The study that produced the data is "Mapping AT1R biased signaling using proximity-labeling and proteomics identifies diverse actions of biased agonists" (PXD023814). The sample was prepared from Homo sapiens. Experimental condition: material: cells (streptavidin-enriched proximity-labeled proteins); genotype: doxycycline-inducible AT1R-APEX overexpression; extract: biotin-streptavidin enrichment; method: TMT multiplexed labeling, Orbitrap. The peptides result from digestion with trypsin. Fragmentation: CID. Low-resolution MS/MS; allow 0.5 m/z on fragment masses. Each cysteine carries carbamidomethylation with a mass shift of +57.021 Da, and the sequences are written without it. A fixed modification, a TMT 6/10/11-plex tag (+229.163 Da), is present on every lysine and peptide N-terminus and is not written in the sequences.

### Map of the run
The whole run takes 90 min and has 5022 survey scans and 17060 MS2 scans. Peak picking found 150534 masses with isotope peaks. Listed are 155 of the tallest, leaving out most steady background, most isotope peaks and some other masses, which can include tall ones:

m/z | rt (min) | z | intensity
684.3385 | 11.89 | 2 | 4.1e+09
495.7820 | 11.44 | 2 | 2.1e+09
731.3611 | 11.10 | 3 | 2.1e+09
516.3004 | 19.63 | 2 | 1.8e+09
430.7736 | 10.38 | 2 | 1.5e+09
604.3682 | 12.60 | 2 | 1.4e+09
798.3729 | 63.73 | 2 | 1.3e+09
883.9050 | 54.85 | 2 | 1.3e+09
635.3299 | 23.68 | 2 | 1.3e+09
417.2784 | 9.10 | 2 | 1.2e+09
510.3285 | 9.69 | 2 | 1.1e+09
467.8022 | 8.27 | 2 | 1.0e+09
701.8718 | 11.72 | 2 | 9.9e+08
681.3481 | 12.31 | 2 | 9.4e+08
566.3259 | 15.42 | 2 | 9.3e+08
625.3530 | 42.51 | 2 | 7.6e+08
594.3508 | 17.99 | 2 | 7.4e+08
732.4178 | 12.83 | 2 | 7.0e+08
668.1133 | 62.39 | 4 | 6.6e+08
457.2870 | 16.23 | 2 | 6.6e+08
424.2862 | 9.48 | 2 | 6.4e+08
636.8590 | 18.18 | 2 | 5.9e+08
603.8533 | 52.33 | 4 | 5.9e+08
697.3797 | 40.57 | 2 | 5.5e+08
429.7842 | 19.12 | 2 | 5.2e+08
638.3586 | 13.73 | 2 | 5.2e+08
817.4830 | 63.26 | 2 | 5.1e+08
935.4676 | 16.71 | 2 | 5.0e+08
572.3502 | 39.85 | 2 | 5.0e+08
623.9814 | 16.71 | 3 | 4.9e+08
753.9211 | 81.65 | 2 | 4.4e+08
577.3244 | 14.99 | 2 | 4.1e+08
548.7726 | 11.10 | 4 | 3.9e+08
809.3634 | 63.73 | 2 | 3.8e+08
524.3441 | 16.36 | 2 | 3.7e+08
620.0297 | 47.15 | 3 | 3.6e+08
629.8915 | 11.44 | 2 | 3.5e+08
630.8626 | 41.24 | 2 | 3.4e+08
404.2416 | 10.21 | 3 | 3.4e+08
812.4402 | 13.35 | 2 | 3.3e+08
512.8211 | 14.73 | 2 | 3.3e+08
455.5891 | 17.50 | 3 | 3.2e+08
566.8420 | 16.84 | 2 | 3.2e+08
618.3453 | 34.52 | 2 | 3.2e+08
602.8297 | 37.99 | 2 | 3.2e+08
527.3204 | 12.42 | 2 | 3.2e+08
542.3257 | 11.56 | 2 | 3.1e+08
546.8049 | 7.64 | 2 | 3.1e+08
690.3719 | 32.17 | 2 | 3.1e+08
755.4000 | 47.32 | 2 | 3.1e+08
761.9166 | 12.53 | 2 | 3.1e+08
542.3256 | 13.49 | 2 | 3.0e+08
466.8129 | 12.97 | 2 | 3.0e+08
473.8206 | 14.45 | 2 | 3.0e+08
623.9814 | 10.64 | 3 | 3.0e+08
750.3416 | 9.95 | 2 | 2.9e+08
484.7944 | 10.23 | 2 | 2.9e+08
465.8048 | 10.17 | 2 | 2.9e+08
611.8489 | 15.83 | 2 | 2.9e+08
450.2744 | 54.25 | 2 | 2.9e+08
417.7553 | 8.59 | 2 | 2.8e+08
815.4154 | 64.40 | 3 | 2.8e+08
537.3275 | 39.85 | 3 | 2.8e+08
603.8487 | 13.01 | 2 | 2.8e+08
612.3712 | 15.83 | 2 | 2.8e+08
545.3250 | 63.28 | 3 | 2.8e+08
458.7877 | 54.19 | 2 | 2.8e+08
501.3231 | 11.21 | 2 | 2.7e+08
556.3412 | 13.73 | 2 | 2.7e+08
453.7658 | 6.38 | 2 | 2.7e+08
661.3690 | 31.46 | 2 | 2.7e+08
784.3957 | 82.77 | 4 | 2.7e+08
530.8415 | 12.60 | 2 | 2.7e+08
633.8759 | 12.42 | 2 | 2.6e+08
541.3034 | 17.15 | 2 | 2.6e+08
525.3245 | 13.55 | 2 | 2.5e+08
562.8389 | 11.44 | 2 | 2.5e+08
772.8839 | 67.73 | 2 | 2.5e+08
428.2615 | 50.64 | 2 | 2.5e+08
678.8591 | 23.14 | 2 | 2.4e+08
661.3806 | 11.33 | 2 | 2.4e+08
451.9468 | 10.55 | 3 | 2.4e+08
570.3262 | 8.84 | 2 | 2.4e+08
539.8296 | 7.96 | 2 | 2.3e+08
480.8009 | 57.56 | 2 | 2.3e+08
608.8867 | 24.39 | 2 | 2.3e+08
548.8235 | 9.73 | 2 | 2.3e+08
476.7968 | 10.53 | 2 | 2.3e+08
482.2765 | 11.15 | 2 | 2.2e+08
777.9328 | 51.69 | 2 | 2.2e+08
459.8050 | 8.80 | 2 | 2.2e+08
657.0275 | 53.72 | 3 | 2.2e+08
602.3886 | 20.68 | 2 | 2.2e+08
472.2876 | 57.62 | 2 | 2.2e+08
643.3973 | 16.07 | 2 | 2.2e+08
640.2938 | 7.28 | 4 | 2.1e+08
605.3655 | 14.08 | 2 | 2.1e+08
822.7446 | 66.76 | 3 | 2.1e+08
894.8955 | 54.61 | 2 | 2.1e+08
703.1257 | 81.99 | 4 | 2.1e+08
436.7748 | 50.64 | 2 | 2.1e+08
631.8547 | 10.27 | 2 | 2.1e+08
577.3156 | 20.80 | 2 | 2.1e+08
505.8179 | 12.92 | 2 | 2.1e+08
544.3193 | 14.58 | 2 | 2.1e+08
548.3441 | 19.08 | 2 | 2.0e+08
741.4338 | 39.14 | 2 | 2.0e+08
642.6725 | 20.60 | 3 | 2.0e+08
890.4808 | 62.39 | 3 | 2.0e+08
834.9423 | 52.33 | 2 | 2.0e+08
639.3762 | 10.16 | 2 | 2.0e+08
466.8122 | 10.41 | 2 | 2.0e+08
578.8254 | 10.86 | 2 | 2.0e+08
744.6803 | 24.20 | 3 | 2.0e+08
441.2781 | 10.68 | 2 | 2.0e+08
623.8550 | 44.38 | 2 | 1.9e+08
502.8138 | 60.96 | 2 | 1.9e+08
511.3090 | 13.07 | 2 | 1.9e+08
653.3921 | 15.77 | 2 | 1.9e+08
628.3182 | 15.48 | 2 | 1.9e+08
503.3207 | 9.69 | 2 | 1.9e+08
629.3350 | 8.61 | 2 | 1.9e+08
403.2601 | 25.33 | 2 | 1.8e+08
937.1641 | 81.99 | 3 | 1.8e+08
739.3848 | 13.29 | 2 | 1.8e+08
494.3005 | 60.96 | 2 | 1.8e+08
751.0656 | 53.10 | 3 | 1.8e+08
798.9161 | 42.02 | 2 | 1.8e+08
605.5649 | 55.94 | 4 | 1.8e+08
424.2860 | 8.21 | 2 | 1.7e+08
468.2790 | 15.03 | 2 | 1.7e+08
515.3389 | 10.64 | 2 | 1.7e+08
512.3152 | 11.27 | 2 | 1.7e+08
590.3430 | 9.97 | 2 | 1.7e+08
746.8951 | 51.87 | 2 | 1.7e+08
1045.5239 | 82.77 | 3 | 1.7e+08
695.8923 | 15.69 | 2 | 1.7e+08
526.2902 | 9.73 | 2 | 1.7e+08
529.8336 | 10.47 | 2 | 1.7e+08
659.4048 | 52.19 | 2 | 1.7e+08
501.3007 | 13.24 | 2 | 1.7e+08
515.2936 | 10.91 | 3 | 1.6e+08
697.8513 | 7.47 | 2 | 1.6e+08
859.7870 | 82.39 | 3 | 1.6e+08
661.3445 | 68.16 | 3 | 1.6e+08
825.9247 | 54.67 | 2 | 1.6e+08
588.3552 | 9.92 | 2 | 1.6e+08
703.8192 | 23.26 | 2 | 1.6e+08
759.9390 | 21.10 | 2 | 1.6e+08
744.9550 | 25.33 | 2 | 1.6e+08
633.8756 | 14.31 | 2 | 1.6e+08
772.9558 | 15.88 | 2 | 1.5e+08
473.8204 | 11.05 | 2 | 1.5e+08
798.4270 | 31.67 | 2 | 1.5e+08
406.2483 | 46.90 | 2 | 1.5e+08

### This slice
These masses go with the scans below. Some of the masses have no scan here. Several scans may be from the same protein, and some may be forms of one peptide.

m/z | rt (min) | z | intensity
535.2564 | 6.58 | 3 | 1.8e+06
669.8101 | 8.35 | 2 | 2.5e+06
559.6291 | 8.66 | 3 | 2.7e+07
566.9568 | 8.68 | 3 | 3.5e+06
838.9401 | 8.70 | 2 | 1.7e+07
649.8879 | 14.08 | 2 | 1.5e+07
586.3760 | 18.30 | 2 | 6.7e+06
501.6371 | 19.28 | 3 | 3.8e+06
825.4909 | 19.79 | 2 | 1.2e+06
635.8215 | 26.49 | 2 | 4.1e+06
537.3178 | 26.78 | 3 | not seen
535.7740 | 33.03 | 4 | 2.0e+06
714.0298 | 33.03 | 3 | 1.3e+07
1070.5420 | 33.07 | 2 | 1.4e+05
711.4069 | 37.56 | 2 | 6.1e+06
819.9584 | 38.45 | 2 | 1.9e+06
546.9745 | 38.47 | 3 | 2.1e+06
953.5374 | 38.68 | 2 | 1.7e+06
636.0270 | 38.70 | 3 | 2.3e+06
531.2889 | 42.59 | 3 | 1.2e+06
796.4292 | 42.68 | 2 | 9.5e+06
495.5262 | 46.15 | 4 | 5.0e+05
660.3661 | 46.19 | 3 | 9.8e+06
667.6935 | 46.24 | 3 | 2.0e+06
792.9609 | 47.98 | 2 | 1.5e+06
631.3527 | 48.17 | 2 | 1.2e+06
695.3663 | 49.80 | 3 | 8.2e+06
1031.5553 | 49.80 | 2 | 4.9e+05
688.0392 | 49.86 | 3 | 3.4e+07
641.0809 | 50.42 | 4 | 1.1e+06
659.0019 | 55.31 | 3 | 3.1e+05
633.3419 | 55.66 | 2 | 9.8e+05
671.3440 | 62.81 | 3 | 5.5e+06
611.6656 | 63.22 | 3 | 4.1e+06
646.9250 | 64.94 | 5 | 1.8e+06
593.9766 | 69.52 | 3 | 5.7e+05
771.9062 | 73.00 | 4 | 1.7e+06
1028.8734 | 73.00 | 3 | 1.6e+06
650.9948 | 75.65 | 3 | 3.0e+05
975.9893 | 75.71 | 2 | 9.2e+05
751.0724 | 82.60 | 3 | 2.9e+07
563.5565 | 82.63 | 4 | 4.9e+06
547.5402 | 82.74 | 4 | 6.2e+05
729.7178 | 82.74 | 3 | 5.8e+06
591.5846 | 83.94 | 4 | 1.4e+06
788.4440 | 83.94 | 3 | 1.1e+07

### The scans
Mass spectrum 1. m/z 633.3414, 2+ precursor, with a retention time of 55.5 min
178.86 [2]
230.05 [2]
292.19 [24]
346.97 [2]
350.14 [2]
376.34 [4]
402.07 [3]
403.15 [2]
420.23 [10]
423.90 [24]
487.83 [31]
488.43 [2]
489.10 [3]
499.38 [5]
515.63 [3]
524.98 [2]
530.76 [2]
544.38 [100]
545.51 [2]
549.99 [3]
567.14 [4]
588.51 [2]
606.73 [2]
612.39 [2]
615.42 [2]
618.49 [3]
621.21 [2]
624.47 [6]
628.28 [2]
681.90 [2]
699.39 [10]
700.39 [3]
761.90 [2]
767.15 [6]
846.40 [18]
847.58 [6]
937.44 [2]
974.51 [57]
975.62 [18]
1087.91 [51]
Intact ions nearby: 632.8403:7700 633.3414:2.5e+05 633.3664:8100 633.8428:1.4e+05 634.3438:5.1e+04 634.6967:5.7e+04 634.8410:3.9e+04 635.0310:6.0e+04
Identified fragments: 292.19 y2, 420.23 y3, 567.14 y4, 767.15 y6, 499.38 b3, 628.28 b4, 699.39 b5, 846.40 b6, 974.51 b7, 1087.91 b8, 402.07 y3-H2O, 621.21 y5-NH3, 624.47 p-H2O++, 700.39 b5 isotope, 847.58 b6 isotope, 975.62 b7 isotope
Candidate: VAVEAFQIC
Posterior probability: 99%
Protein: DEP domain-containing protein 1B (DEPDC1B, Q8WUY9)

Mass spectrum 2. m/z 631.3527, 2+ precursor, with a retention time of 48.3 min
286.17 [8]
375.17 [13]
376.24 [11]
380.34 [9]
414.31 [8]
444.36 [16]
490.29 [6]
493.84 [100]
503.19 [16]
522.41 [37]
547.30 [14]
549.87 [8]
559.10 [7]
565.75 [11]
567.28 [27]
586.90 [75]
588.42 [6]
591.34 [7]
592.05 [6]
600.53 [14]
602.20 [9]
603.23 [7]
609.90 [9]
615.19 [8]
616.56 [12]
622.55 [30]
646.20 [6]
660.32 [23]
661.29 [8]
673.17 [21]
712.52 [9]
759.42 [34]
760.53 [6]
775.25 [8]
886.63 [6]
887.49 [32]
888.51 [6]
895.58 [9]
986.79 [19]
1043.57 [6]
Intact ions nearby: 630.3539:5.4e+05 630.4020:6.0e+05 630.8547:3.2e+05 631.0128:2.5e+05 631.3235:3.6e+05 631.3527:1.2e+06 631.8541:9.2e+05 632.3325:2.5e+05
Identified fragments: 375.17 y4, 503.19 y5, 602.20 y6, 414.31 b2, 660.32 b4, 759.42 b5, 887.49 b6, 1043.57 b8, 622.55 p-H2O++, 661.29 b4 isotope, 760.53 b5 isotope, 888.51 b6 isotope
Candidate: SPFVVQVGEA
Posterior probability: 99%
Protein: Filamin-B (FLNB, O75369)

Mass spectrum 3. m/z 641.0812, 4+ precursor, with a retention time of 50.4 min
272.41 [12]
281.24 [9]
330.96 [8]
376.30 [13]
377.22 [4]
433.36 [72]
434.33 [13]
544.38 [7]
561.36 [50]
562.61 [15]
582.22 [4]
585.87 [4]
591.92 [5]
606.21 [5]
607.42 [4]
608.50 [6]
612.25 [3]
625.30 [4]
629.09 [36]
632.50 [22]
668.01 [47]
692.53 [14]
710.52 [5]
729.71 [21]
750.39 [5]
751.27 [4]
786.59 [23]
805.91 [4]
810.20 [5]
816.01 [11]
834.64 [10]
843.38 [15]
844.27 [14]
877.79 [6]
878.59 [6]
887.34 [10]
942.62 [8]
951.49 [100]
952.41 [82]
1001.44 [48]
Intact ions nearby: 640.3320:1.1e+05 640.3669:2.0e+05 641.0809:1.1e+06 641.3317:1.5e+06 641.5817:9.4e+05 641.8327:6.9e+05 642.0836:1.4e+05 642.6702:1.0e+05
Identified fragments: 376.30 y1, 433.36 y2, 561.36 y3, 281.24 y3++, 330.96 y4++, 632.50 b3, 750.39 b10++, 843.38 b12++, 887.34 b13++, 951.49 b14++, 1001.44 b15++, 544.38 y3-NH3, 834.64 b12-H2O++, 942.62 b14-H2O++, 377.22 y1 isotope, 434.33 y2 isotope
Candidate: DTWFQLQHVDADSEVQGK
Posterior probability: 99%
Protein: Ras GTPase-activating protein 3 (RASA3, Q14644)

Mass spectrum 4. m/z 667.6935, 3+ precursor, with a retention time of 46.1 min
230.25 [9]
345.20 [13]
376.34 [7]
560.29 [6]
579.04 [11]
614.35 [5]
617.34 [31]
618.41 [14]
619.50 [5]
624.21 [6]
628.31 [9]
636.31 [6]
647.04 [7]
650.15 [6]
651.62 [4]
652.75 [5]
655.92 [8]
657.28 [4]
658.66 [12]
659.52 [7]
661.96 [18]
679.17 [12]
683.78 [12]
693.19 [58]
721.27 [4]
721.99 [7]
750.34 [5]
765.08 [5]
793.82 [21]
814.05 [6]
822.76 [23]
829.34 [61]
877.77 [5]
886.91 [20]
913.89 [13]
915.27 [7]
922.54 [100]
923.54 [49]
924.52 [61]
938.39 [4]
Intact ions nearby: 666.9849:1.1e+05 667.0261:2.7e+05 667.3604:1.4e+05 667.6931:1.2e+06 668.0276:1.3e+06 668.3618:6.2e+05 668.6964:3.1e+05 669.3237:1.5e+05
Identified fragments: 376.34 y1, 560.29 y3, 617.34 y4, 938.39 y7, 765.08 y13++, 793.82 y14++, 829.34 y15++, 345.20 b1, 636.31 b4, 721.27 b13++, 683.78 y12++ or b12-H2O++, 693.19 b5 or b12++, 661.96 p-H2O+++, 618.41 y4 isotope
Candidate: DAGYGGISLAVEGPSK plus a sodium ion in place of a proton (+21.982 Da), site not determined
Posterior probability: 90%
Protein: Filamin-B (FLNB, O75369)

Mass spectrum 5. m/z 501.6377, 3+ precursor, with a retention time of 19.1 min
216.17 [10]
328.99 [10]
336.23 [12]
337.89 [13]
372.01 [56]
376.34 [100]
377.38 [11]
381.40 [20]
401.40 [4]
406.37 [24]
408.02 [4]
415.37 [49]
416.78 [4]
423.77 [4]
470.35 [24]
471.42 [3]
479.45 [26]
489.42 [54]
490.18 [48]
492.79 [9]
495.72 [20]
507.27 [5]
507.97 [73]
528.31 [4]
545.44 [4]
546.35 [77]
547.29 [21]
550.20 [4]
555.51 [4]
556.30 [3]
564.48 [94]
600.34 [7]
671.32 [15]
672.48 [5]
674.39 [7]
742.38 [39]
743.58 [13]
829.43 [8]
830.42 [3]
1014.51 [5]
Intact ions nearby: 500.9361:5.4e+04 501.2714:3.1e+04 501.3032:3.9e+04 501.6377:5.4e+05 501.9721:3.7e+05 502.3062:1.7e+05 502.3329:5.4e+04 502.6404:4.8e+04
Identified fragments: 376.34 y1, 489.42 y2, 546.35 y3, 674.39 y4, 337.89 y4++, 381.40 y5++, 416.78 y6++, 600.34 b3, 671.32 b4, 336.23 b4++, 742.38 b5, 372.01 b5++, 829.43 b6, 415.37 b6++, 479.45 b7++, 1014.51 b8, 507.97 b8++, 564.48 b9++, 528.31 y3-H2O, 406.37 b6-H2O++, 470.35 b7-H2O++, 555.51 b9-H2O++, 495.72 p-H2O+++, 377.38 y1 isotope, 547.29 y3 isotope, 672.48 b4 isotope, 743.58 b5 isotope, 830.42 b6 isotope
Candidate: IQEAASQGLK
Posterior probability: 99%
Protein: Raftlin (RFTN1, Q14699)

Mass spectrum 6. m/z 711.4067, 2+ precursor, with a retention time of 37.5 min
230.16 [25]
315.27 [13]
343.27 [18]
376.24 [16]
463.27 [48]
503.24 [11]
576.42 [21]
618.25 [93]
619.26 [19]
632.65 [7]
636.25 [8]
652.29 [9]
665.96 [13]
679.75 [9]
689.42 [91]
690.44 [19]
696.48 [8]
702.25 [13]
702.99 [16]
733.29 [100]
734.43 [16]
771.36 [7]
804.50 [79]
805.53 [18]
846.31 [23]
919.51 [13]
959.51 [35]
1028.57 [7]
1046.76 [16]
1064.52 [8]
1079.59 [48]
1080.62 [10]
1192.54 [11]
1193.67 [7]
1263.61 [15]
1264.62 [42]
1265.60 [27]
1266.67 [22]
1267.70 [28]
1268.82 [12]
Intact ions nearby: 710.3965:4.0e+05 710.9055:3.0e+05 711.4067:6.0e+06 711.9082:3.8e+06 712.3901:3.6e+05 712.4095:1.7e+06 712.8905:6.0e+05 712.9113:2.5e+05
Identified fragments: 376.24 y1, 463.27 y2, 576.42 y3, 689.42 y4, 804.50 y5, 919.51 y6, 1079.59 y7, 343.27 b1, 503.24 b2, 618.25 b3, 733.29 b4, 846.31 b5, 959.51 b6, 1028.57 b7-H2O, 315.27 a1, 702.25 p-H2O++, 619.26 b3 isotope, 690.44 y4 isotope, 734.43 b4 isotope, 805.53 y5 isotope, 1080.62 y7 isotope
Candidate: ICDDLISK
Posterior probability: 99%
Protein: Transforming acidic coiled-coil-containing protein 3 (TACC3, Q9Y6A5)

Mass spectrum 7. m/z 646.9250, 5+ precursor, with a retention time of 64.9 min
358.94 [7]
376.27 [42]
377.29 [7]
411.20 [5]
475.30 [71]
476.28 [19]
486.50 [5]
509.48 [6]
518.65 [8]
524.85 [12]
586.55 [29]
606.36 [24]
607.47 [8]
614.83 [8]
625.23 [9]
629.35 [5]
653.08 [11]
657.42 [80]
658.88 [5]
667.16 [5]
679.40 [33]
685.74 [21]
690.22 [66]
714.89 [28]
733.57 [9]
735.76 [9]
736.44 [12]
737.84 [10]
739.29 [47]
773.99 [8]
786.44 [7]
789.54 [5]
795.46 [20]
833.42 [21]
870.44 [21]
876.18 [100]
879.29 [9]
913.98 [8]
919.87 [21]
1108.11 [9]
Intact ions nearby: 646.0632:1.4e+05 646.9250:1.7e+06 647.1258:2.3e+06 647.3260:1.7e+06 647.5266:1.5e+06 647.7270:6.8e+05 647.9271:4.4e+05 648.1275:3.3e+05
Identified fragments: -
Candidate: none found

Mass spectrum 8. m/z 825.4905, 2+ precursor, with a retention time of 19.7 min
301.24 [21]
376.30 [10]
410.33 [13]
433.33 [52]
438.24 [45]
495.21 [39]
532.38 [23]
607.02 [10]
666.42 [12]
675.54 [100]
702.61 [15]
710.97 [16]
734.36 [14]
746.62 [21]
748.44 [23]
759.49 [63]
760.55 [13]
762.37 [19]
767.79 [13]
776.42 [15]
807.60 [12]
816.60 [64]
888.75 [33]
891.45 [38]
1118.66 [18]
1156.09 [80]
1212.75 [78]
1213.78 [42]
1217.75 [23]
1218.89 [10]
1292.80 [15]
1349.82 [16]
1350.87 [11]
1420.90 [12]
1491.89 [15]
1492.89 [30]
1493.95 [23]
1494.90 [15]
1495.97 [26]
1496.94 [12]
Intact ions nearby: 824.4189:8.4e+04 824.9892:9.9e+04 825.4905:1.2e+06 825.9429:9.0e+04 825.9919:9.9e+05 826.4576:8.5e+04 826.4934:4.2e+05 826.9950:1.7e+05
Identified fragments: 376.30 y1, 433.33 y2, 532.38 y3, 702.61 y5, 759.49 y6, 888.75 y7, 1212.75 y11, 607.02 y11++, 1349.82 y12, 675.54 y12++, 301.24 b1, 438.24 b2, 495.21 b3, 762.37 b6, 891.45 b7, 1118.66 b10, 1217.75 b11, 666.42 y12-H2O++, 410.33 a2, 816.60 p-H2O++, 760.55 y6 isotope, 1213.78 y11 isotope, 1218.89 b11 isotope, 1350.87 y12 isotope
Candidate: AHGPGLEGGLVGK
Posterior probability: 99%
Protein: Filamin-B (FLNB, O75369)

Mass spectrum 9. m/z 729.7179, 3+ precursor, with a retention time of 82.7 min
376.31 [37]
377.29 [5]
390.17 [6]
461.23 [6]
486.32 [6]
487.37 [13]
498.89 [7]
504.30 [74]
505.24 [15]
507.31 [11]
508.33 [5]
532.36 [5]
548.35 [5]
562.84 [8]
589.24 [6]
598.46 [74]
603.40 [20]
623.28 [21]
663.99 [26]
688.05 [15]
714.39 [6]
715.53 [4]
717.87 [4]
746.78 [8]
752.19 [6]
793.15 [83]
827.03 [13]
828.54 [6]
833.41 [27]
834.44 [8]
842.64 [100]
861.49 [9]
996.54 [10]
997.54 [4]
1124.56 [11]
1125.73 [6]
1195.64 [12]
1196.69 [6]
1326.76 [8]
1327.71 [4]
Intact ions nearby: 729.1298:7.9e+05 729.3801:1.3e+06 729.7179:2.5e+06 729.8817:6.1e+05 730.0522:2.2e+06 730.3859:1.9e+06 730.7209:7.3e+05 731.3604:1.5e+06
Identified fragments: 376.31 y1, 504.30 y2, 603.40 y3, 861.49 y5, 532.36 y7++, 996.54 b6, 498.89 b6++, 1124.56 b7, 562.84 b7++, 1195.64 b8, 598.46 b8++, 1326.76 b9, 663.99 b9++, 793.15 b11++, 842.64 b12++, 486.32 y2-H2O, 487.37 y2-NH3, 714.39 y4-H2O, 589.24 b8-H2O++, 833.41 b5 or b12-H2O++, 505.24 y2 isotope, 997.54 b6 isotope, 1125.73 b7 isotope, 1196.69 b8 isotope, 1327.71 b9 isotope
Candidate: FEEVVYQAMEEVQK
Posterior probability: 99%
Protein: Transforming acidic coiled-coil-containing protein 3 (TACC3, Q9Y6A5)

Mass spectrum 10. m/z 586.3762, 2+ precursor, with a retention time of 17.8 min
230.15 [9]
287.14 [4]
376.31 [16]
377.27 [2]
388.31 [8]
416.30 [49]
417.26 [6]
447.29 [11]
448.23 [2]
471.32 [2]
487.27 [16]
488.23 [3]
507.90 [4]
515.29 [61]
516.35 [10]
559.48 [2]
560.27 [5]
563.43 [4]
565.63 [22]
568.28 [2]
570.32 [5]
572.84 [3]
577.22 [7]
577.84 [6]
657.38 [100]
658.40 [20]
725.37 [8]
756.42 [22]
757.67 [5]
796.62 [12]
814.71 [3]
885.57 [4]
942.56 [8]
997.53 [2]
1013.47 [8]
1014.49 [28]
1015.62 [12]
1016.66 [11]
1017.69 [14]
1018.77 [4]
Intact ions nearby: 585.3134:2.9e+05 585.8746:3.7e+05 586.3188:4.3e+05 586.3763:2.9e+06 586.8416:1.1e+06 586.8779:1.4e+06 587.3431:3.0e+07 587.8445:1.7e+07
Identified fragments: 376.31 y1, 447.29 y2, 560.27 y3, 657.38 y4, 756.42 y5, 885.57 y6, 287.14 b1, 416.30 b2, 515.29 b3, 725.37 b5, 796.62 b6, 388.31 a2, 487.27 a3, 377.27 y1 isotope, 417.26 b2 isotope, 448.23 y2 isotope, 516.35 b3 isotope, 658.40 y4 isotope
Candidate: GEVPLAK
Posterior probability: 99%
Protein: Raftlin (RFTN1, Q14699)

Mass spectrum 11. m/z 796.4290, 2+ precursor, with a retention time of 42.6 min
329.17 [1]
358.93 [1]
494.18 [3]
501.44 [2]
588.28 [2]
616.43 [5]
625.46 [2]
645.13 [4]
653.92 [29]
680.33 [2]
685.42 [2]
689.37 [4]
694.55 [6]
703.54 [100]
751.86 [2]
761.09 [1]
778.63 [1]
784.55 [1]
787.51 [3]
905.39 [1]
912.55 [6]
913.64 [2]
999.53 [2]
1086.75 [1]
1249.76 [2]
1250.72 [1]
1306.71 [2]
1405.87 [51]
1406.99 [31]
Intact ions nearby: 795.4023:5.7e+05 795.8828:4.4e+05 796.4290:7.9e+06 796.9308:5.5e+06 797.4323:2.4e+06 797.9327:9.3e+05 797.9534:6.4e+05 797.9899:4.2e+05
Identified fragments: 588.28 b4, 912.55 b8, 999.53 b9, 1249.76 b11, 1306.71 b12, 653.92 b12++, 1405.87 b13, 787.51 p-H2O++, 913.64 b8 isotope, 1250.72 b11 isotope, 1406.99 b13 isotope
Candidate: VTASGPGLSSYGVPA
Posterior probability: 99%
Protein: Filamin-B (FLNB, O75369)

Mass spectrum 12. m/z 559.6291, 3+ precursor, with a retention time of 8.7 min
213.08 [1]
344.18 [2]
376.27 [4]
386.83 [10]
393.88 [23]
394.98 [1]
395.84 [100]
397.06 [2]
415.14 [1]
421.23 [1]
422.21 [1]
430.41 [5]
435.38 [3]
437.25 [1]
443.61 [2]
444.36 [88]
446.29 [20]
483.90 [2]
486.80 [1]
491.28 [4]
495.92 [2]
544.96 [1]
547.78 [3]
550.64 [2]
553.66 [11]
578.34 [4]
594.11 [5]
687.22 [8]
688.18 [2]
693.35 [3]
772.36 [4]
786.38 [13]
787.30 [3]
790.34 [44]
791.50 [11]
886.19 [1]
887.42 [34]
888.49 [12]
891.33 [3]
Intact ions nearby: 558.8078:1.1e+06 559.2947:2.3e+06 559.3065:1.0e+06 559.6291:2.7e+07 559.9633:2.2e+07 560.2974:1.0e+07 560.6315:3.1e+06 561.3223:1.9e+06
Identified fragments: 376.27 y1, 491.28 y2, 578.34 y3, 693.35 y4, 790.34 y5, 395.84 y5++, 891.33 y6, 446.29 y6++, 495.92 y7++, 687.22 b4, 786.38 b5, 393.88 b5++, 887.42 b6, 444.36 b6++, 772.36 y5-H2O, 386.83 y5-H2O++, 435.38 b6-H2O++, 483.90 b7-H2O++, 553.66 p-H2O+++, 688.18 b4 isotope, 787.30 b5 isotope, 791.50 y5 isotope, 888.49 b6 isotope
Candidate: EEAQVTPDSDK
Posterior probability: 99%
Protein: Filamin-B (FLNB, O75369)

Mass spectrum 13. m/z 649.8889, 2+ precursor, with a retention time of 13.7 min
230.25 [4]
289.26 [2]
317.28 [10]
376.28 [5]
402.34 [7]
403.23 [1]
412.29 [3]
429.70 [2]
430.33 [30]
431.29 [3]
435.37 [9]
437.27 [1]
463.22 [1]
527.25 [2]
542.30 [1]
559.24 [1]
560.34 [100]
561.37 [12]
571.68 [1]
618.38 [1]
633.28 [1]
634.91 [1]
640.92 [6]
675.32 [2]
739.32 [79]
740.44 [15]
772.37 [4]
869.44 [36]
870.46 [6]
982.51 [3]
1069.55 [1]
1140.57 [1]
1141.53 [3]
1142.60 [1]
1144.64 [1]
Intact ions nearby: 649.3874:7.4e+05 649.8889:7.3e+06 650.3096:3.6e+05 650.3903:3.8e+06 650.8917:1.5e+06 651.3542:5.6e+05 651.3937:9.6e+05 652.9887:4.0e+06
Identified fragments: 376.28 y1, 463.22 y2, 560.34 y3, 772.37 y5, 869.44 y6, 435.37 y6++, 982.51 y7, 317.28 b1, 430.33 b2, 527.25 b3, 739.32 b5, 412.29 b2-H2O, 289.26 a1, 402.34 a2, 640.92 p-H2O++, 431.29 b2 isotope, 561.37 y3 isotope, 740.44 b5 isotope, 870.46 y6 isotope
Candidate: SLPPDPSK
Posterior probability: 99%
Protein: Filamin-B (FLNB, O75369)

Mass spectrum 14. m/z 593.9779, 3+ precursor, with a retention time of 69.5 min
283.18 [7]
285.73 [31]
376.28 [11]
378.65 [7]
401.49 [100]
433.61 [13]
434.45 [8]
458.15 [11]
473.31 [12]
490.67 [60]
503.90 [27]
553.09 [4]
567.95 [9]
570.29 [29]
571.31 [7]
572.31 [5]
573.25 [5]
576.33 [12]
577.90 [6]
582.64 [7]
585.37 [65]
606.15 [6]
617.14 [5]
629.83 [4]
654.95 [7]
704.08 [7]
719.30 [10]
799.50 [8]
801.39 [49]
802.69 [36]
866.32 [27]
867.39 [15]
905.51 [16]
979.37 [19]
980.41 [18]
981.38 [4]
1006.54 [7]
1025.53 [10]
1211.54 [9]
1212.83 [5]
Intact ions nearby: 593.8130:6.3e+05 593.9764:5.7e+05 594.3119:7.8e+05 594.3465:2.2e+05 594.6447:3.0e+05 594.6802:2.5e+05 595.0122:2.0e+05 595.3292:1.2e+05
Identified fragments: 801.39 y7, 401.49 y7++, 458.15 y8++, 719.30 b4, 866.32 b5, 433.61 b5++, 979.37 b6, 490.67 b6++, 573.25 b8-H2O++, 629.83 b9-H2O++, 576.33 a3, 867.39 b5 isotope
Candidate: MENDFLPSLELSR
Posterior probability: 99%
Protein: Inositol polyphosphate 5-phosphatase OCRL (OCRL, Q01968)

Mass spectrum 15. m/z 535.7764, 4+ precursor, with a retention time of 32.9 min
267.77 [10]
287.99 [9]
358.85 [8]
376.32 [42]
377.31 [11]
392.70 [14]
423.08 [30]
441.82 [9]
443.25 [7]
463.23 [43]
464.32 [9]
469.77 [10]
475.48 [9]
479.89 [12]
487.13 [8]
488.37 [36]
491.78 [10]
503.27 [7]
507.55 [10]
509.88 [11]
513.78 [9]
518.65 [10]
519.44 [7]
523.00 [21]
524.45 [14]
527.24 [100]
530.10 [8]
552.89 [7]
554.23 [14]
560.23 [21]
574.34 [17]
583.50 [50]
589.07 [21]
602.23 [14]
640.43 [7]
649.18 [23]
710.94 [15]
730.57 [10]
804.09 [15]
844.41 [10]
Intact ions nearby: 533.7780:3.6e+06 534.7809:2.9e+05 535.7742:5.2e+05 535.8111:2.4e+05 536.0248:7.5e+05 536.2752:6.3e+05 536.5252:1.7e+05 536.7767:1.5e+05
Identified fragments: 376.32 y1, 463.23 y2, 267.77 y3++, 475.48 y7++, 518.65 y8++, 583.50 y9++, 649.18 y10++, 503.27 b2, 602.23 b3, 358.85 b4++, 844.41 b5, 488.37 b6++, 552.89 b7++, 710.94 b10++, 804.09 b12++, 574.34 a3 or y9-H2O++, 377.31 y1 isotope, 464.32 y2 isotope
Candidate: SWVNQMESQTGEASK
Posterior probability: 99%
Protein: Ras GTPase-activating-like protein IQGAP1 (IQGAP1, P46940)

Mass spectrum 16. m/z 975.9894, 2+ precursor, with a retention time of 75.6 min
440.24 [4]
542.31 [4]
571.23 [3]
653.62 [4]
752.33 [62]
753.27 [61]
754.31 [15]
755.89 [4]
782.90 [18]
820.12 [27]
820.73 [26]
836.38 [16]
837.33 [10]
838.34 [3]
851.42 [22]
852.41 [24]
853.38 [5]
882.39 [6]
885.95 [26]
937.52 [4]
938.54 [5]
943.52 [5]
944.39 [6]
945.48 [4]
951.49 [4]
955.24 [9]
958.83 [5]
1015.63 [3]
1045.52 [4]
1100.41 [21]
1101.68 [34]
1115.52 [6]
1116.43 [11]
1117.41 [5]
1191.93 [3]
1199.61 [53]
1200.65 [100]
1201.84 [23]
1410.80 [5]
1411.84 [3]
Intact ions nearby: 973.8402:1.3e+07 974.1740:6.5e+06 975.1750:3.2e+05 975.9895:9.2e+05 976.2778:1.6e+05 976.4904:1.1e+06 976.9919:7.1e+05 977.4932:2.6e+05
Identified fragments: 542.31 y5, 752.33 y7, 851.42 y8, 1115.52 y10, 836.38 b6, 937.52 b7, 1100.41 b8, 1199.61 b9, 837.33 b6 isotope
Candidate: DGTYAVTYVPLTAGMY
Posterior probability: 90%
Protein: Filamin-B (FLNB, O75369)

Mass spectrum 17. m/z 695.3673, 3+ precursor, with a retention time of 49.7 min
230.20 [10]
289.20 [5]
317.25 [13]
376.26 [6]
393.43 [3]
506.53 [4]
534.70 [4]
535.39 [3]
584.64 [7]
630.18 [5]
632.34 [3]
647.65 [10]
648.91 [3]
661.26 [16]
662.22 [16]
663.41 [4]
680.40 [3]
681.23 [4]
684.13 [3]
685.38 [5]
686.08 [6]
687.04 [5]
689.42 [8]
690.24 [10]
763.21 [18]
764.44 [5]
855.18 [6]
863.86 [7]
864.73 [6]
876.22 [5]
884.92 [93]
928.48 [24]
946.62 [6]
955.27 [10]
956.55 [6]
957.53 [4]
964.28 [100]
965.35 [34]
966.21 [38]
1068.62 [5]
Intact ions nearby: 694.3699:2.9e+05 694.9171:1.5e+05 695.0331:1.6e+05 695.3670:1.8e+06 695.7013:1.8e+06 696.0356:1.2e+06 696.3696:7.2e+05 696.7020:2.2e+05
Identified fragments: 376.26 y1, 763.21 y5, 506.53 y7++, 1068.62 y8, 534.70 y8++, 884.92 y14++, 317.25 b1, 690.24 b4, 661.26 b10++, 855.18 b14++, 289.20 a1
Candidate: SPFEVQVGPEAGMQK plus a sodium ion in place of a proton (+21.982 Da), site not determined
Posterior probability: 90%
Protein: Filamin-B (FLNB, O75369)

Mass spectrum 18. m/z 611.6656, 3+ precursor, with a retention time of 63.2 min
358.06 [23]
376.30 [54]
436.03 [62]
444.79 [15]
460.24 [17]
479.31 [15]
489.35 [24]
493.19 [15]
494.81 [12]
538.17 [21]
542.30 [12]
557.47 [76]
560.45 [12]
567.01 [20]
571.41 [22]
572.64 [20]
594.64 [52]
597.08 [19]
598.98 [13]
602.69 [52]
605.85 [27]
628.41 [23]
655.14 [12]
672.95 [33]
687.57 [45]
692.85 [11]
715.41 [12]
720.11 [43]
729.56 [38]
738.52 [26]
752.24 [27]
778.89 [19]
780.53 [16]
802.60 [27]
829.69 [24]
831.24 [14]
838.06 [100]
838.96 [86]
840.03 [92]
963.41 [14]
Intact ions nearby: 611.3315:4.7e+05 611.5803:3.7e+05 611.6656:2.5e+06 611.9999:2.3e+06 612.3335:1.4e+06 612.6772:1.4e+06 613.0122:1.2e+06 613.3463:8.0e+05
Identified fragments: -
Candidate: unknown

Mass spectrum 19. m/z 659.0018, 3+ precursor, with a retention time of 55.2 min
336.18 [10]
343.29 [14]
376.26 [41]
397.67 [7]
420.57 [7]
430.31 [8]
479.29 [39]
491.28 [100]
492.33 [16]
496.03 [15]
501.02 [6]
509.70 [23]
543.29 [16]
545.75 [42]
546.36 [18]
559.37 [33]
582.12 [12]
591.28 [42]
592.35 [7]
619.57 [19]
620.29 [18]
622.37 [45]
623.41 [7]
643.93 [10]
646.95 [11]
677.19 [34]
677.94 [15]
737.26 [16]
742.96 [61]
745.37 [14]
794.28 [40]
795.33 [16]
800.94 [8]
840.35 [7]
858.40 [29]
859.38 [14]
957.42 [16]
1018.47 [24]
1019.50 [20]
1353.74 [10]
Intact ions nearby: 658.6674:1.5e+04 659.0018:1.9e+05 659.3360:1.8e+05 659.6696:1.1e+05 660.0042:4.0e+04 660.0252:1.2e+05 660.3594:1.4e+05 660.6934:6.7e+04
Identified fragments: 376.26 y1, 491.28 y2, 622.37 y3, 737.26 y4, 794.28 y5, 397.67 y5++, 957.42 y6, 479.29 y6++, 559.37 y7++, 343.29 b1, 430.31 b2, 543.29 b3, 745.37 b5, 858.40 b6, 1018.47 b7, 509.70 b7++, 591.28 b8++, 619.57 b9++, 677.19 b10++, 742.96 b11++, 840.35 b6-H2O, 420.57 b6-H2O++, 492.33 y2 isotope, 623.41 y3 isotope, 795.33 y5 isotope, 859.38 b6 isotope, 1019.50 b7 isotope
Candidate: ISLN[Deamidated]SLCYGDMDK
Posterior probability: 95%
Protein: Copine-3 (CPNE3, O75131)

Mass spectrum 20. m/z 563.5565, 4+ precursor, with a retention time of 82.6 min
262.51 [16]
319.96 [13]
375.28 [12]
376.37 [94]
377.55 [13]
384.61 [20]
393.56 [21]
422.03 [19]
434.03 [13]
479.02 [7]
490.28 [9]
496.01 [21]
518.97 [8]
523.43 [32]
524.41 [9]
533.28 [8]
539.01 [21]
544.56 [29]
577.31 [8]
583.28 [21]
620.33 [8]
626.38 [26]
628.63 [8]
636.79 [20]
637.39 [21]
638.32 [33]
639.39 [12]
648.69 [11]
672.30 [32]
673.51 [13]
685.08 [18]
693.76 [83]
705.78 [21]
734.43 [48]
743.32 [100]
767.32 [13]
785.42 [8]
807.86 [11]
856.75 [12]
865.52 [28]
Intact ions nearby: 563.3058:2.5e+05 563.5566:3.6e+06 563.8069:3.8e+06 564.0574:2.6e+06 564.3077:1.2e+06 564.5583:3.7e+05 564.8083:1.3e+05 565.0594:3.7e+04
Identified fragments: 376.37 y1, 523.43 y2, 638.32 y3, 319.96 y3++, 767.32 y4, 434.03 y5++, 490.28 y6++, 518.97 y7++, 583.28 y8++, 648.69 y9++, 705.78 y10++, 672.30 b4, 785.42 b5, 479.02 b7++, 544.56 b8++, 636.79 b10++, 693.76 b11++, 743.32 b12++, 807.86 b13++, 620.33 y3-H2O, 377.55 y1 isotope, 524.41 y2 isotope, 639.39 y3 isotope
Candidate: LEAELGNMQGLVEDFK
Posterior probability: 99%
Protein: Keratin, type II cytoskeletal 8 (KRT8, P05787) (or a close relative)

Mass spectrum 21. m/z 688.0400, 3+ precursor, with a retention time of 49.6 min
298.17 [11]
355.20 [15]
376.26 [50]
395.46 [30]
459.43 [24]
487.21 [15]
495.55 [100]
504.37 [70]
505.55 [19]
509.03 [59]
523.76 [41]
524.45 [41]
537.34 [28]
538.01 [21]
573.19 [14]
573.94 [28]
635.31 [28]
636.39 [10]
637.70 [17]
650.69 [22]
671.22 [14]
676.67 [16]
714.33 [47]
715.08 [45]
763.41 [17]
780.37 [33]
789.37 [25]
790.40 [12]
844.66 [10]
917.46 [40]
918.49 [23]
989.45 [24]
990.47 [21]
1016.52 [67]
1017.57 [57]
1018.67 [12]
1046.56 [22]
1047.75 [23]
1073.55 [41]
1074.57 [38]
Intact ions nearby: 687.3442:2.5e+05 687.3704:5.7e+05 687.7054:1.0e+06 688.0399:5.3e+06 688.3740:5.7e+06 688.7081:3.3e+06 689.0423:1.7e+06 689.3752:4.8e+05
Compared with scan 17, this peptide measures about 21.98 Da lighter. The peaks in common include scan 17's y1 and y5. Shifted by that mass, divided by the ion's charge: that scan's b10++ to 650.69, y7++ to 495.55, y8 to 1046.56, y8++ to 523.76.
Identified fragments: 376.26 y1, 504.37 y2, 635.31 y3, 763.41 y5, 989.45 y7, 495.55 y7++, 1046.56 y8, 523.76 y8++, 573.19 y9++, 637.70 y10++, 789.37 b5, 917.46 b6, 459.43 b6++, 1016.52 b7, 509.03 b7++, 1073.55 b8, 537.34 b8++, 650.69 b10++, 714.33 b12++, 780.37 b13++, 487.21 y2-NH3 or y7-NH3++, 505.55 y2 isotope, 636.39 y3 isotope, 790.40 b5 isotope, 918.49 b6 isotope
Candidate: SPFEVQVGPEAGMQK
Posterior probability: 99%
Protein: Filamin-B (FLNB, O75369)

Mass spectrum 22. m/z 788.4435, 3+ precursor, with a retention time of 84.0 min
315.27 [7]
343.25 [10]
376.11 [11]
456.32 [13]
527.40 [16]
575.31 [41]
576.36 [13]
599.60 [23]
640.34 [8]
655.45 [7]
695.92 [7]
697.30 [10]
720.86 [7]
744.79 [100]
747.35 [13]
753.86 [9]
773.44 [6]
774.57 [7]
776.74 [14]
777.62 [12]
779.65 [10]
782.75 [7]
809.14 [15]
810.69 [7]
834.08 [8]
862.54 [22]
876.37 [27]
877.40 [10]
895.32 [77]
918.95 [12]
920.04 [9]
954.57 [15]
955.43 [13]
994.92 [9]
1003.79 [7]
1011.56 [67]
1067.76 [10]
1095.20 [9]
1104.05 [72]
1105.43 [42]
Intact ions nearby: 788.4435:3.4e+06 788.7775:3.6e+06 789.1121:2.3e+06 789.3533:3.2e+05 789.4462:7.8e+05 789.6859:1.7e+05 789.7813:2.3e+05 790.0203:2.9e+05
Identified fragments: 376.11 y1, 575.31 y3, 747.35 y5, 599.60 y9++, 720.86 y11++, 834.08 y13++, 862.54 y14++, 918.95 y15++, 954.57 y16++, 343.25 b1, 456.32 b2, 527.40 b3, 640.34 b4, 697.30 b5, 810.69 b6, 809.14 b13++, 895.32 b15++, 994.92 b17++, 315.27 a1, 576.36 y3 isotope
Candidate: ILAIGLINEALDEGDAQK, carrying a sodium ion in place of a proton (+21.982 Da) at an undetermined site
Posterior probability: 90%
Protein: Ras GTPase-activating-like protein IQGAP1 (IQGAP1, P46940)

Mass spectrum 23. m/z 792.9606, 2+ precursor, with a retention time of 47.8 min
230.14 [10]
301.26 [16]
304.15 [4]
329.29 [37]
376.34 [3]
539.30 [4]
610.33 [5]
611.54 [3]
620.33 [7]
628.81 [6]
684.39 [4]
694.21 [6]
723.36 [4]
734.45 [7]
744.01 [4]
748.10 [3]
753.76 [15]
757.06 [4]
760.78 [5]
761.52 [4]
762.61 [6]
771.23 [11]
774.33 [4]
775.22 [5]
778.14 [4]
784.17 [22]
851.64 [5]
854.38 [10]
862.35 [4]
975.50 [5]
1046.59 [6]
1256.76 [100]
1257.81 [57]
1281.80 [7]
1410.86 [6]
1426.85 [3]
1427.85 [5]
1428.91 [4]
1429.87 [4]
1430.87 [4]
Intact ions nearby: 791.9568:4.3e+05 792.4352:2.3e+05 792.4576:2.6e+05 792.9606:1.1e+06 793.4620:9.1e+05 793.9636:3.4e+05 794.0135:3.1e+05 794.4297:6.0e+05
Identified fragments: 304.15 y2, 734.45 y6, 862.35 y7, 975.50 y8, 1046.59 y9, 1256.76 y11, 628.81 y11++, 329.29 b1, 539.30 b3, 610.33 b4, 851.64 b6, 1281.80 b10, 1410.86 b11, 301.26 a1, 784.17 p-H2O++, 1257.81 y11 isotope
Candidate: VPLALQTSIEER
Posterior probability: 99%
Protein: DEP domain-containing protein 1B (DEPDC1B, Q8WUY9)

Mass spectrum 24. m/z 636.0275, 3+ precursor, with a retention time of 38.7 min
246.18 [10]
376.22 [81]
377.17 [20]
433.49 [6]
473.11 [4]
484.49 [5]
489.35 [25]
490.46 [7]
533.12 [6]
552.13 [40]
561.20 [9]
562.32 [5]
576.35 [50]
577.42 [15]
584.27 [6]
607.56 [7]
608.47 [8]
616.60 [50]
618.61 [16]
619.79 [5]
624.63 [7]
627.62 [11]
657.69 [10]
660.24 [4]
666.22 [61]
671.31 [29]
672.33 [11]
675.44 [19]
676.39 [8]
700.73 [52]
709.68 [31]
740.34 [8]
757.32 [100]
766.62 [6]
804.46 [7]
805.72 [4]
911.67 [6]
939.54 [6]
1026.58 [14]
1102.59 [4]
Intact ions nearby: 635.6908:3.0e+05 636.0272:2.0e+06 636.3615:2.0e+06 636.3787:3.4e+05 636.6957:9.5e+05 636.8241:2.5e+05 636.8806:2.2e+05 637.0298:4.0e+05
Identified fragments: 376.22 y1, 489.35 y2, 576.35 y3, 675.44 y4, 804.46 y5, 484.49 y6++, 618.61 y9++, 671.31 b4, 939.54 b7, 1102.59 b8, 552.13 b8++, 616.60 b9++, 666.22 b10++, 709.68 b11++, 740.34 a5, 561.20 y8-NH3++ or y8-H2O++, 377.17 y1 isotope, 490.46 y2 isotope, 577.42 y3 isotope, 672.33 b4 isotope, 676.39 y4 isotope
Candidate: IAQEPGNYEVSIK
Posterior probability: 99%
Protein: Filamin-B (FLNB, O75369)

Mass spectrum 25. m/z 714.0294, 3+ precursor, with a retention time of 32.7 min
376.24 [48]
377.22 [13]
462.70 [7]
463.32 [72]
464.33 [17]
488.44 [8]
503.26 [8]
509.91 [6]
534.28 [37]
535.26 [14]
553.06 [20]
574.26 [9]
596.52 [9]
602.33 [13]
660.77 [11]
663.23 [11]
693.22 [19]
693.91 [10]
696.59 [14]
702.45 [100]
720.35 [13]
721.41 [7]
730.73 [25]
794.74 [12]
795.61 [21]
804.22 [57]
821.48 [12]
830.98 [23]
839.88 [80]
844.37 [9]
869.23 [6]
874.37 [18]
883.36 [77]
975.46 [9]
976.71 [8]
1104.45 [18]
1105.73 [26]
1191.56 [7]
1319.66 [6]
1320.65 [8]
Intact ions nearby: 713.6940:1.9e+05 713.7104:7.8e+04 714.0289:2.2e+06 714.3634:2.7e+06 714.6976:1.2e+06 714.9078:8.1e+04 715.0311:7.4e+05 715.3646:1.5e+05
The same neutral mass as scan 15, at another charge and at about the same time. Recurring here: that scan's b2, b3, b5, b6++, b7++, b12++, y1 and y2.
Identified fragments: 376.24 y1, 463.32 y2, 534.28 y3, 663.23 y4, 720.35 y5, 821.48 y6, 503.26 b2, 602.33 b3, 844.37 b5, 975.46 b6, 488.44 b6++, 1104.45 b7, 553.06 b7++, 1191.56 b8, 596.52 b8++, 1319.66 b9, 660.77 b9++, 804.22 b12++, 839.88 b13++, 883.36 b14++, 509.91 y8-H2O++, 794.74 b12-H2O++, 574.26 a3 or y9-H2O++, 874.37 b14-H2O++ or b14-NH3++, 377.22 y1 isotope, 464.33 y2 isotope, 535.26 y3 isotope, 721.41 y5 isotope
Candidate: SWVNQMESQTGEASK
Posterior probability: 99%
Protein: Ras GTPase-activating-like protein IQGAP1 (IQGAP1, P46940)

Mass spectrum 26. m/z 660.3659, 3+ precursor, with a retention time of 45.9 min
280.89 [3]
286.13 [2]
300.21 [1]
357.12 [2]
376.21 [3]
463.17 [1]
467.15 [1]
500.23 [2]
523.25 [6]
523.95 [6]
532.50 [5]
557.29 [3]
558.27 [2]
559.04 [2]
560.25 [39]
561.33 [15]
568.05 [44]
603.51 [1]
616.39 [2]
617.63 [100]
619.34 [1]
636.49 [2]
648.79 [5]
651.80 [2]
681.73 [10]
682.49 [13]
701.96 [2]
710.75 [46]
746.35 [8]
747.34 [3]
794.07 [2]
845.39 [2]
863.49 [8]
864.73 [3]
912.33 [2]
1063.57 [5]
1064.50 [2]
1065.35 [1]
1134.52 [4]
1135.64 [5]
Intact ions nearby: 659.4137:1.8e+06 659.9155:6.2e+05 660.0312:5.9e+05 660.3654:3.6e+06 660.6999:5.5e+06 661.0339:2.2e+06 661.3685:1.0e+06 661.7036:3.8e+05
Compared with scan 4, the neutral mass is about 21.98 Da lighter. Shared peaks include scan 4's b4, y1 and y3. Shifted by that mass, divided by the ion's charge: that scan's b13++ to 710.75.
Identified fragments: 376.21 y1, 560.25 y3, 280.89 y3++, 746.35 y5, 636.49 b4, 863.49 b7, 1063.57 b9, 532.50 b9++, 1134.52 b10, 568.05 b10++, 617.63 b11++, 681.73 b12++, 710.75 b13++, 523.25 b9-H2O++, 561.33 y3 isotope, 747.34 y5 isotope, 1064.50 b9 isotope
Candidate: DAGYGGISLAVEGPSK
Posterior probability: 99%
Protein: Filamin-B (FLNB, O75369)

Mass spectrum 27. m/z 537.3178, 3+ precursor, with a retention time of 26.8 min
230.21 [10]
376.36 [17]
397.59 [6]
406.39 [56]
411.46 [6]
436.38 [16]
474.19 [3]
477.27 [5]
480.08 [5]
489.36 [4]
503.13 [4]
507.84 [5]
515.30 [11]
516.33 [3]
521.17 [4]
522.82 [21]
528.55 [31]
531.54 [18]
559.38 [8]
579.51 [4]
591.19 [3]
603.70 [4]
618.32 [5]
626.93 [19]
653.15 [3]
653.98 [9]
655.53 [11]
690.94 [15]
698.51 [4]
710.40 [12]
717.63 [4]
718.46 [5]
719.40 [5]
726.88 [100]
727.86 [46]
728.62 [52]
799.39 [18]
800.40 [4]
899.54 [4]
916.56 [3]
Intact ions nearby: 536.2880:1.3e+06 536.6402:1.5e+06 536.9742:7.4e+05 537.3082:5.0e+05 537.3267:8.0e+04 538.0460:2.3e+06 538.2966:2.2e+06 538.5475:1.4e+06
Identified fragments: -
Candidate: none found

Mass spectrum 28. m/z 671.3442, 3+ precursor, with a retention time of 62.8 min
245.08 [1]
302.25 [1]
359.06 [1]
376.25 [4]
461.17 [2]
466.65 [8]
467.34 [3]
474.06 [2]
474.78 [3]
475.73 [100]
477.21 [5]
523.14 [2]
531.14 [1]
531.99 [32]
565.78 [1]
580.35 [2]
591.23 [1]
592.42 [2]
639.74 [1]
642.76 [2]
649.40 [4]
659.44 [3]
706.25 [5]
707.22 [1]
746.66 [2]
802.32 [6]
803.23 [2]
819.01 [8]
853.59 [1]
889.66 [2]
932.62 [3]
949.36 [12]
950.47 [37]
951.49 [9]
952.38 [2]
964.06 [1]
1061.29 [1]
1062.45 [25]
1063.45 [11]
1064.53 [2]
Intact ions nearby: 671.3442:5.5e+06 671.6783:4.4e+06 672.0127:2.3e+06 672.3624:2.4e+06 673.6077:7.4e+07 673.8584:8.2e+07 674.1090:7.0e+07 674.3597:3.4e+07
Identified fragments: 376.25 y1, 477.21 y2, 592.42 y3, 649.40 y4, 706.25 y5, 950.47 y7, 475.73 y7++, 802.32 b5, 949.36 b6, 1062.45 b7, 531.99 b7++, 819.01 b13++, 707.22 y5 isotope, 803.23 b5 isotope, 951.49 y7 isotope
Candidate: MDDPNFIPFGGDTK
Posterior probability: 99%
Protein: Transforming acidic coiled-coil-containing protein 3 (TACC3, Q9Y6A5)

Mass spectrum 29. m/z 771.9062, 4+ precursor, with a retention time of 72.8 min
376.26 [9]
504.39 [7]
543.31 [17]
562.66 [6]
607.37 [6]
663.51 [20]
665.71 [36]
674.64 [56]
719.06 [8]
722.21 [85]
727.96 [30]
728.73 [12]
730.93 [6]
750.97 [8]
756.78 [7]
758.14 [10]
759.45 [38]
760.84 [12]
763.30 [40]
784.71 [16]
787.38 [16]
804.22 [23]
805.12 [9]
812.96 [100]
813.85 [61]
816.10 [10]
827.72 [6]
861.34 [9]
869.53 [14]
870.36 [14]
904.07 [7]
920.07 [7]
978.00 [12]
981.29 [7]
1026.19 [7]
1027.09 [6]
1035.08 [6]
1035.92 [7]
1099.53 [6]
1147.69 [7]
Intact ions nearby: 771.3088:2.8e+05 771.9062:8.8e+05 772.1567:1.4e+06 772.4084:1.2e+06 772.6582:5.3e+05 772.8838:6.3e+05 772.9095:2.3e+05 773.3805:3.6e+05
Identified fragments: 376.26 y1, 504.39 y2, 663.51 y9++, 727.96 y10++, 784.71 y11++, 812.96 y12++, 869.53 y13++, 920.07 y14++, 978.00 y15++, 1035.08 y16++, 1099.53 y17++, 543.31 b3, 787.38 b5, 674.64 b10++, 730.93 b11++, 759.45 b12++, 981.29 b16++, 1147.69 b19++, 1026.19 y16-H2O++, 722.21 b11-H2O++, 816.10 b13++ or y19+++
Candidate: LEAPFTQDDTLGLENSHPVWTQK
Posterior probability: 99%
Protein: Transforming acidic coiled-coil-containing protein 3 (TACC3, Q9Y6A5)

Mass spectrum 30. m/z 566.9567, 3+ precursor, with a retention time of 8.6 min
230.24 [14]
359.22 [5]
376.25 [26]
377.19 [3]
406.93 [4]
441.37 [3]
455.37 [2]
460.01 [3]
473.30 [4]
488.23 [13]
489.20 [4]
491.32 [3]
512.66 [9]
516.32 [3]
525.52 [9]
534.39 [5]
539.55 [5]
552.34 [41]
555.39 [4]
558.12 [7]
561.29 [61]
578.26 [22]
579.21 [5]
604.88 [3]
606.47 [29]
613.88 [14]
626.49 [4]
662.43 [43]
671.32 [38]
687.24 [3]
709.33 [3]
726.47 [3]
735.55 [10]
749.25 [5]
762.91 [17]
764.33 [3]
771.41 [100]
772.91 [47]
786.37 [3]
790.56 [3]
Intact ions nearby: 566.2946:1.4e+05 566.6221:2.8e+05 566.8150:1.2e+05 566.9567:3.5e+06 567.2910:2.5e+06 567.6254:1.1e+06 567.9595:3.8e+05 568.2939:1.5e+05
Against scan 12, this peptide measures about 21.98 Da heavier. Shared peaks include that scan's b4, b5, y1, y2 and y3. Shifted by that mass, divided by the ion's charge: scan 12's y5++ to 406.93.
Identified fragments: 376.25 y1, 491.32 y2, 578.26 y3, 406.93 y5++, 606.47 y9++, 671.32 y10++, 488.23 b2, 687.24 b4, 786.37 b5, 604.88 b9++, 662.43 b10++, 473.30 y2-H2O, 552.34 b8-H2O++, 377.19 y1 isotope, 489.20 b2 isotope, 579.21 y3 isotope
Candidate: EEAQVTPDSDK plus a sodium ion in place of a proton (+21.982 Da), site not determined
Posterior probability: 90%
Protein: Filamin-B (FLNB, O75369)

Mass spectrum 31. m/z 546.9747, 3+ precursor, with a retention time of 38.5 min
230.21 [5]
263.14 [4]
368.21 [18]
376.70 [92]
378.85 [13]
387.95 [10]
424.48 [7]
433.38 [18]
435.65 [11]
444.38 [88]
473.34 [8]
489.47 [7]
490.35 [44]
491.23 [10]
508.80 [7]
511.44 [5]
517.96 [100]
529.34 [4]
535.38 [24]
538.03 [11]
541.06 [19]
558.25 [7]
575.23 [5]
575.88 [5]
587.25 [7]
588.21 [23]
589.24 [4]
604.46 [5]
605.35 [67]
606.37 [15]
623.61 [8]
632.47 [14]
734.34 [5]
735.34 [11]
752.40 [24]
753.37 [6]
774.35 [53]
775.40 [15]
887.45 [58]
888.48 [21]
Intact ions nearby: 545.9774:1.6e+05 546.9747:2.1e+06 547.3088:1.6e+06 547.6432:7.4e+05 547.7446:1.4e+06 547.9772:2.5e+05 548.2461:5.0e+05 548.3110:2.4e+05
Identified fragments: 490.35 y2, 605.35 y3, 752.40 y4, 376.70 y4++, 433.38 y5++, 558.25 b3, 774.35 b5, 387.95 b5++, 887.45 b6, 444.38 b6++, 517.96 b7++, 575.23 b8++, 632.47 b9++, 473.34 y2-NH3, 587.25 y3-H2O, 734.34 y4-H2O, 735.34 y4-NH3, 378.85 b5-H2O++, 508.80 b7-H2O++, 623.61 b9-H2O++, 491.23 y2 isotope, 606.37 y3 isotope, 753.37 y4 isotope, 775.40 b5 isotope, 888.48 b6 isotope
Candidate: ISQSELFDNK
Posterior probability: 99%
Protein: Disks large-associated protein 5 (DLGAP5, Q15398)

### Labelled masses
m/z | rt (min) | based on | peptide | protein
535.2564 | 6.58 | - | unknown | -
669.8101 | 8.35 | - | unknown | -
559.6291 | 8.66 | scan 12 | EEAQVTPDSDK | FLNB
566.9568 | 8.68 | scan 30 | EEAQVTPDSDK and a sodium ion in place of a proton (+21.982 Da), position not fixed by the fragments | FLNB
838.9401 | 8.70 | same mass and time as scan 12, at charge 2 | EEAQVTPDSDK | FLNB
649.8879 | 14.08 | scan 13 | SLPPDPSK | FLNB
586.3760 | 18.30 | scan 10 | GEVPLAK | RFTN1
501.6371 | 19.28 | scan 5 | IQEAASQGLK | RFTN1
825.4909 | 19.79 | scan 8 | AHGPGLEGGLVGK | FLNB
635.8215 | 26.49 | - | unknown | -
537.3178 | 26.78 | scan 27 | unknown | -
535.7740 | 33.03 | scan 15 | SWVNQMESQTGEASK | IQGAP1
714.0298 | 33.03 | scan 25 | SWVNQMESQTGEASK | IQGAP1
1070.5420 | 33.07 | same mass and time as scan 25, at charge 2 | SWVNQMESQTGEASK | IQGAP1
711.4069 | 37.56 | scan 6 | ICDDLISK | TACC3
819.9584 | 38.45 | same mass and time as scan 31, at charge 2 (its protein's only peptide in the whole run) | ISQSELFDNK | DLGAP5 (rests on one peptide)
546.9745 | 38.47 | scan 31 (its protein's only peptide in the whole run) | ISQSELFDNK | DLGAP5 (rests on one peptide)
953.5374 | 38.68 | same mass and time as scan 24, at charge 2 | IAQEPGNYEVSIK | FLNB
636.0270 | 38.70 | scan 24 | IAQEPGNYEVSIK | FLNB
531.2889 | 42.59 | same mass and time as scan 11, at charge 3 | VTASGPGLSSYGVPA | FLNB
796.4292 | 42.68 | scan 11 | VTASGPGLSSYGVPA | FLNB
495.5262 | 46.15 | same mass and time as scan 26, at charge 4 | DAGYGGISLAVEGPSK | FLNB
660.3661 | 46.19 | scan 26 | DAGYGGISLAVEGPSK | FLNB
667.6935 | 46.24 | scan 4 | DAGYGGISLAVEGPSK plus a sodium ion in place of a proton (+21.982 Da), site not determined | FLNB
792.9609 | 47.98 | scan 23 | VPLALQTSIEER | DEPDC1B
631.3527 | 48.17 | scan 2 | SPFVVQVGEA | FLNB
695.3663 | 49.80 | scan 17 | SPFEVQVGPEAGMQK + a sodium ion in place of a proton (+21.982 Da) (site open) | FLNB
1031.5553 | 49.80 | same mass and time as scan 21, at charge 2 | SPFEVQVGPEAGMQK | FLNB
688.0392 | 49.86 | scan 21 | SPFEVQVGPEAGMQK | FLNB
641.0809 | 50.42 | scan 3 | DTWFQLQHVDADSEVQGK | RASA3
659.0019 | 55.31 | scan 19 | ISLN[Deamidated]SLCYGDMDK | CPNE3
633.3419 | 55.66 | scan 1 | VAVEAFQIC | DEPDC1B
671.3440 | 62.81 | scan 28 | MDDPNFIPFGGDTK | TACC3
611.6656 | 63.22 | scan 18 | unknown | -
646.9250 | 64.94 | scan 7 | unknown | -
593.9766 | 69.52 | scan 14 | MENDFLPSLELSR | OCRL
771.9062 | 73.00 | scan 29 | LEAPFTQDDTLGLENSHPVWTQK | TACC3
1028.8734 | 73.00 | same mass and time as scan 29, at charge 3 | LEAPFTQDDTLGLENSHPVWTQK | TACC3
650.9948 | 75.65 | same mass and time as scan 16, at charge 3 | DGTYAVTYVPLTAGMY | FLNB
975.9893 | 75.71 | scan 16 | DGTYAVTYVPLTAGMY | FLNB
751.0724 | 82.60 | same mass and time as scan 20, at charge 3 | LEAELGNMQGLVEDFK | KRT8 (or a close relative)
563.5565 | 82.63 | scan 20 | LEAELGNMQGLVEDFK | KRT8 (or a close relative)
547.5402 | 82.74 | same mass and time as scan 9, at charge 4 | FEEVVYQAMEEVQK | TACC3
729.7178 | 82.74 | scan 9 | FEEVVYQAMEEVQK | TACC3
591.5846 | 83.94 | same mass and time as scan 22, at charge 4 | ILAIGLINEALDEGDAQK plus a sodium ion in place of a proton (+21.982 Da), site not determined | IQGAP1
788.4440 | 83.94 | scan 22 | ILAIGLINEALDEGDAQK + a sodium ion in place of a proton (+21.982 Da) (site open) | IQGAP1

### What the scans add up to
- Scans 1 and 23: 2 peptides of DEP domain-containing protein 1B (DEPDC1B, Q8WUY9). These scans cover residues 307-315 and 395-406 of its 529 residues.
- Scans 2, 4, 8, 11, 12, 13, 16, 17, 21, 24, 26 and 30: 9 peptides of Filamin-B (FLNB, O75369). These scans cover residues 301-311, 440-449, 537-551, 1035-1042, 1045-1057, 1187-1202, 1520-1534, 2029-2044 and 2253-2265 of its 2602 residues.
- Scans 5 and 10: 2 peptides of Raftlin (RFTN1, Q14699). These scans cover residues 148-157 and 229-235 of its 578 residues.
- Scans 6, 9, 28 and 29: 4 peptides of Transforming acidic coiled-coil-containing protein 3 (TACC3, Q9Y6A5). These scans cover residues 78-100, 410-423, 679-692 and 827-834 of its 838 residues.
- Scans 15, 22 and 25: 2 peptides of Ras GTPase-activating-like protein IQGAP1 (IQGAP1, P46940). These scans cover residues 539-556 and 1097-1111 of its 1657 residues.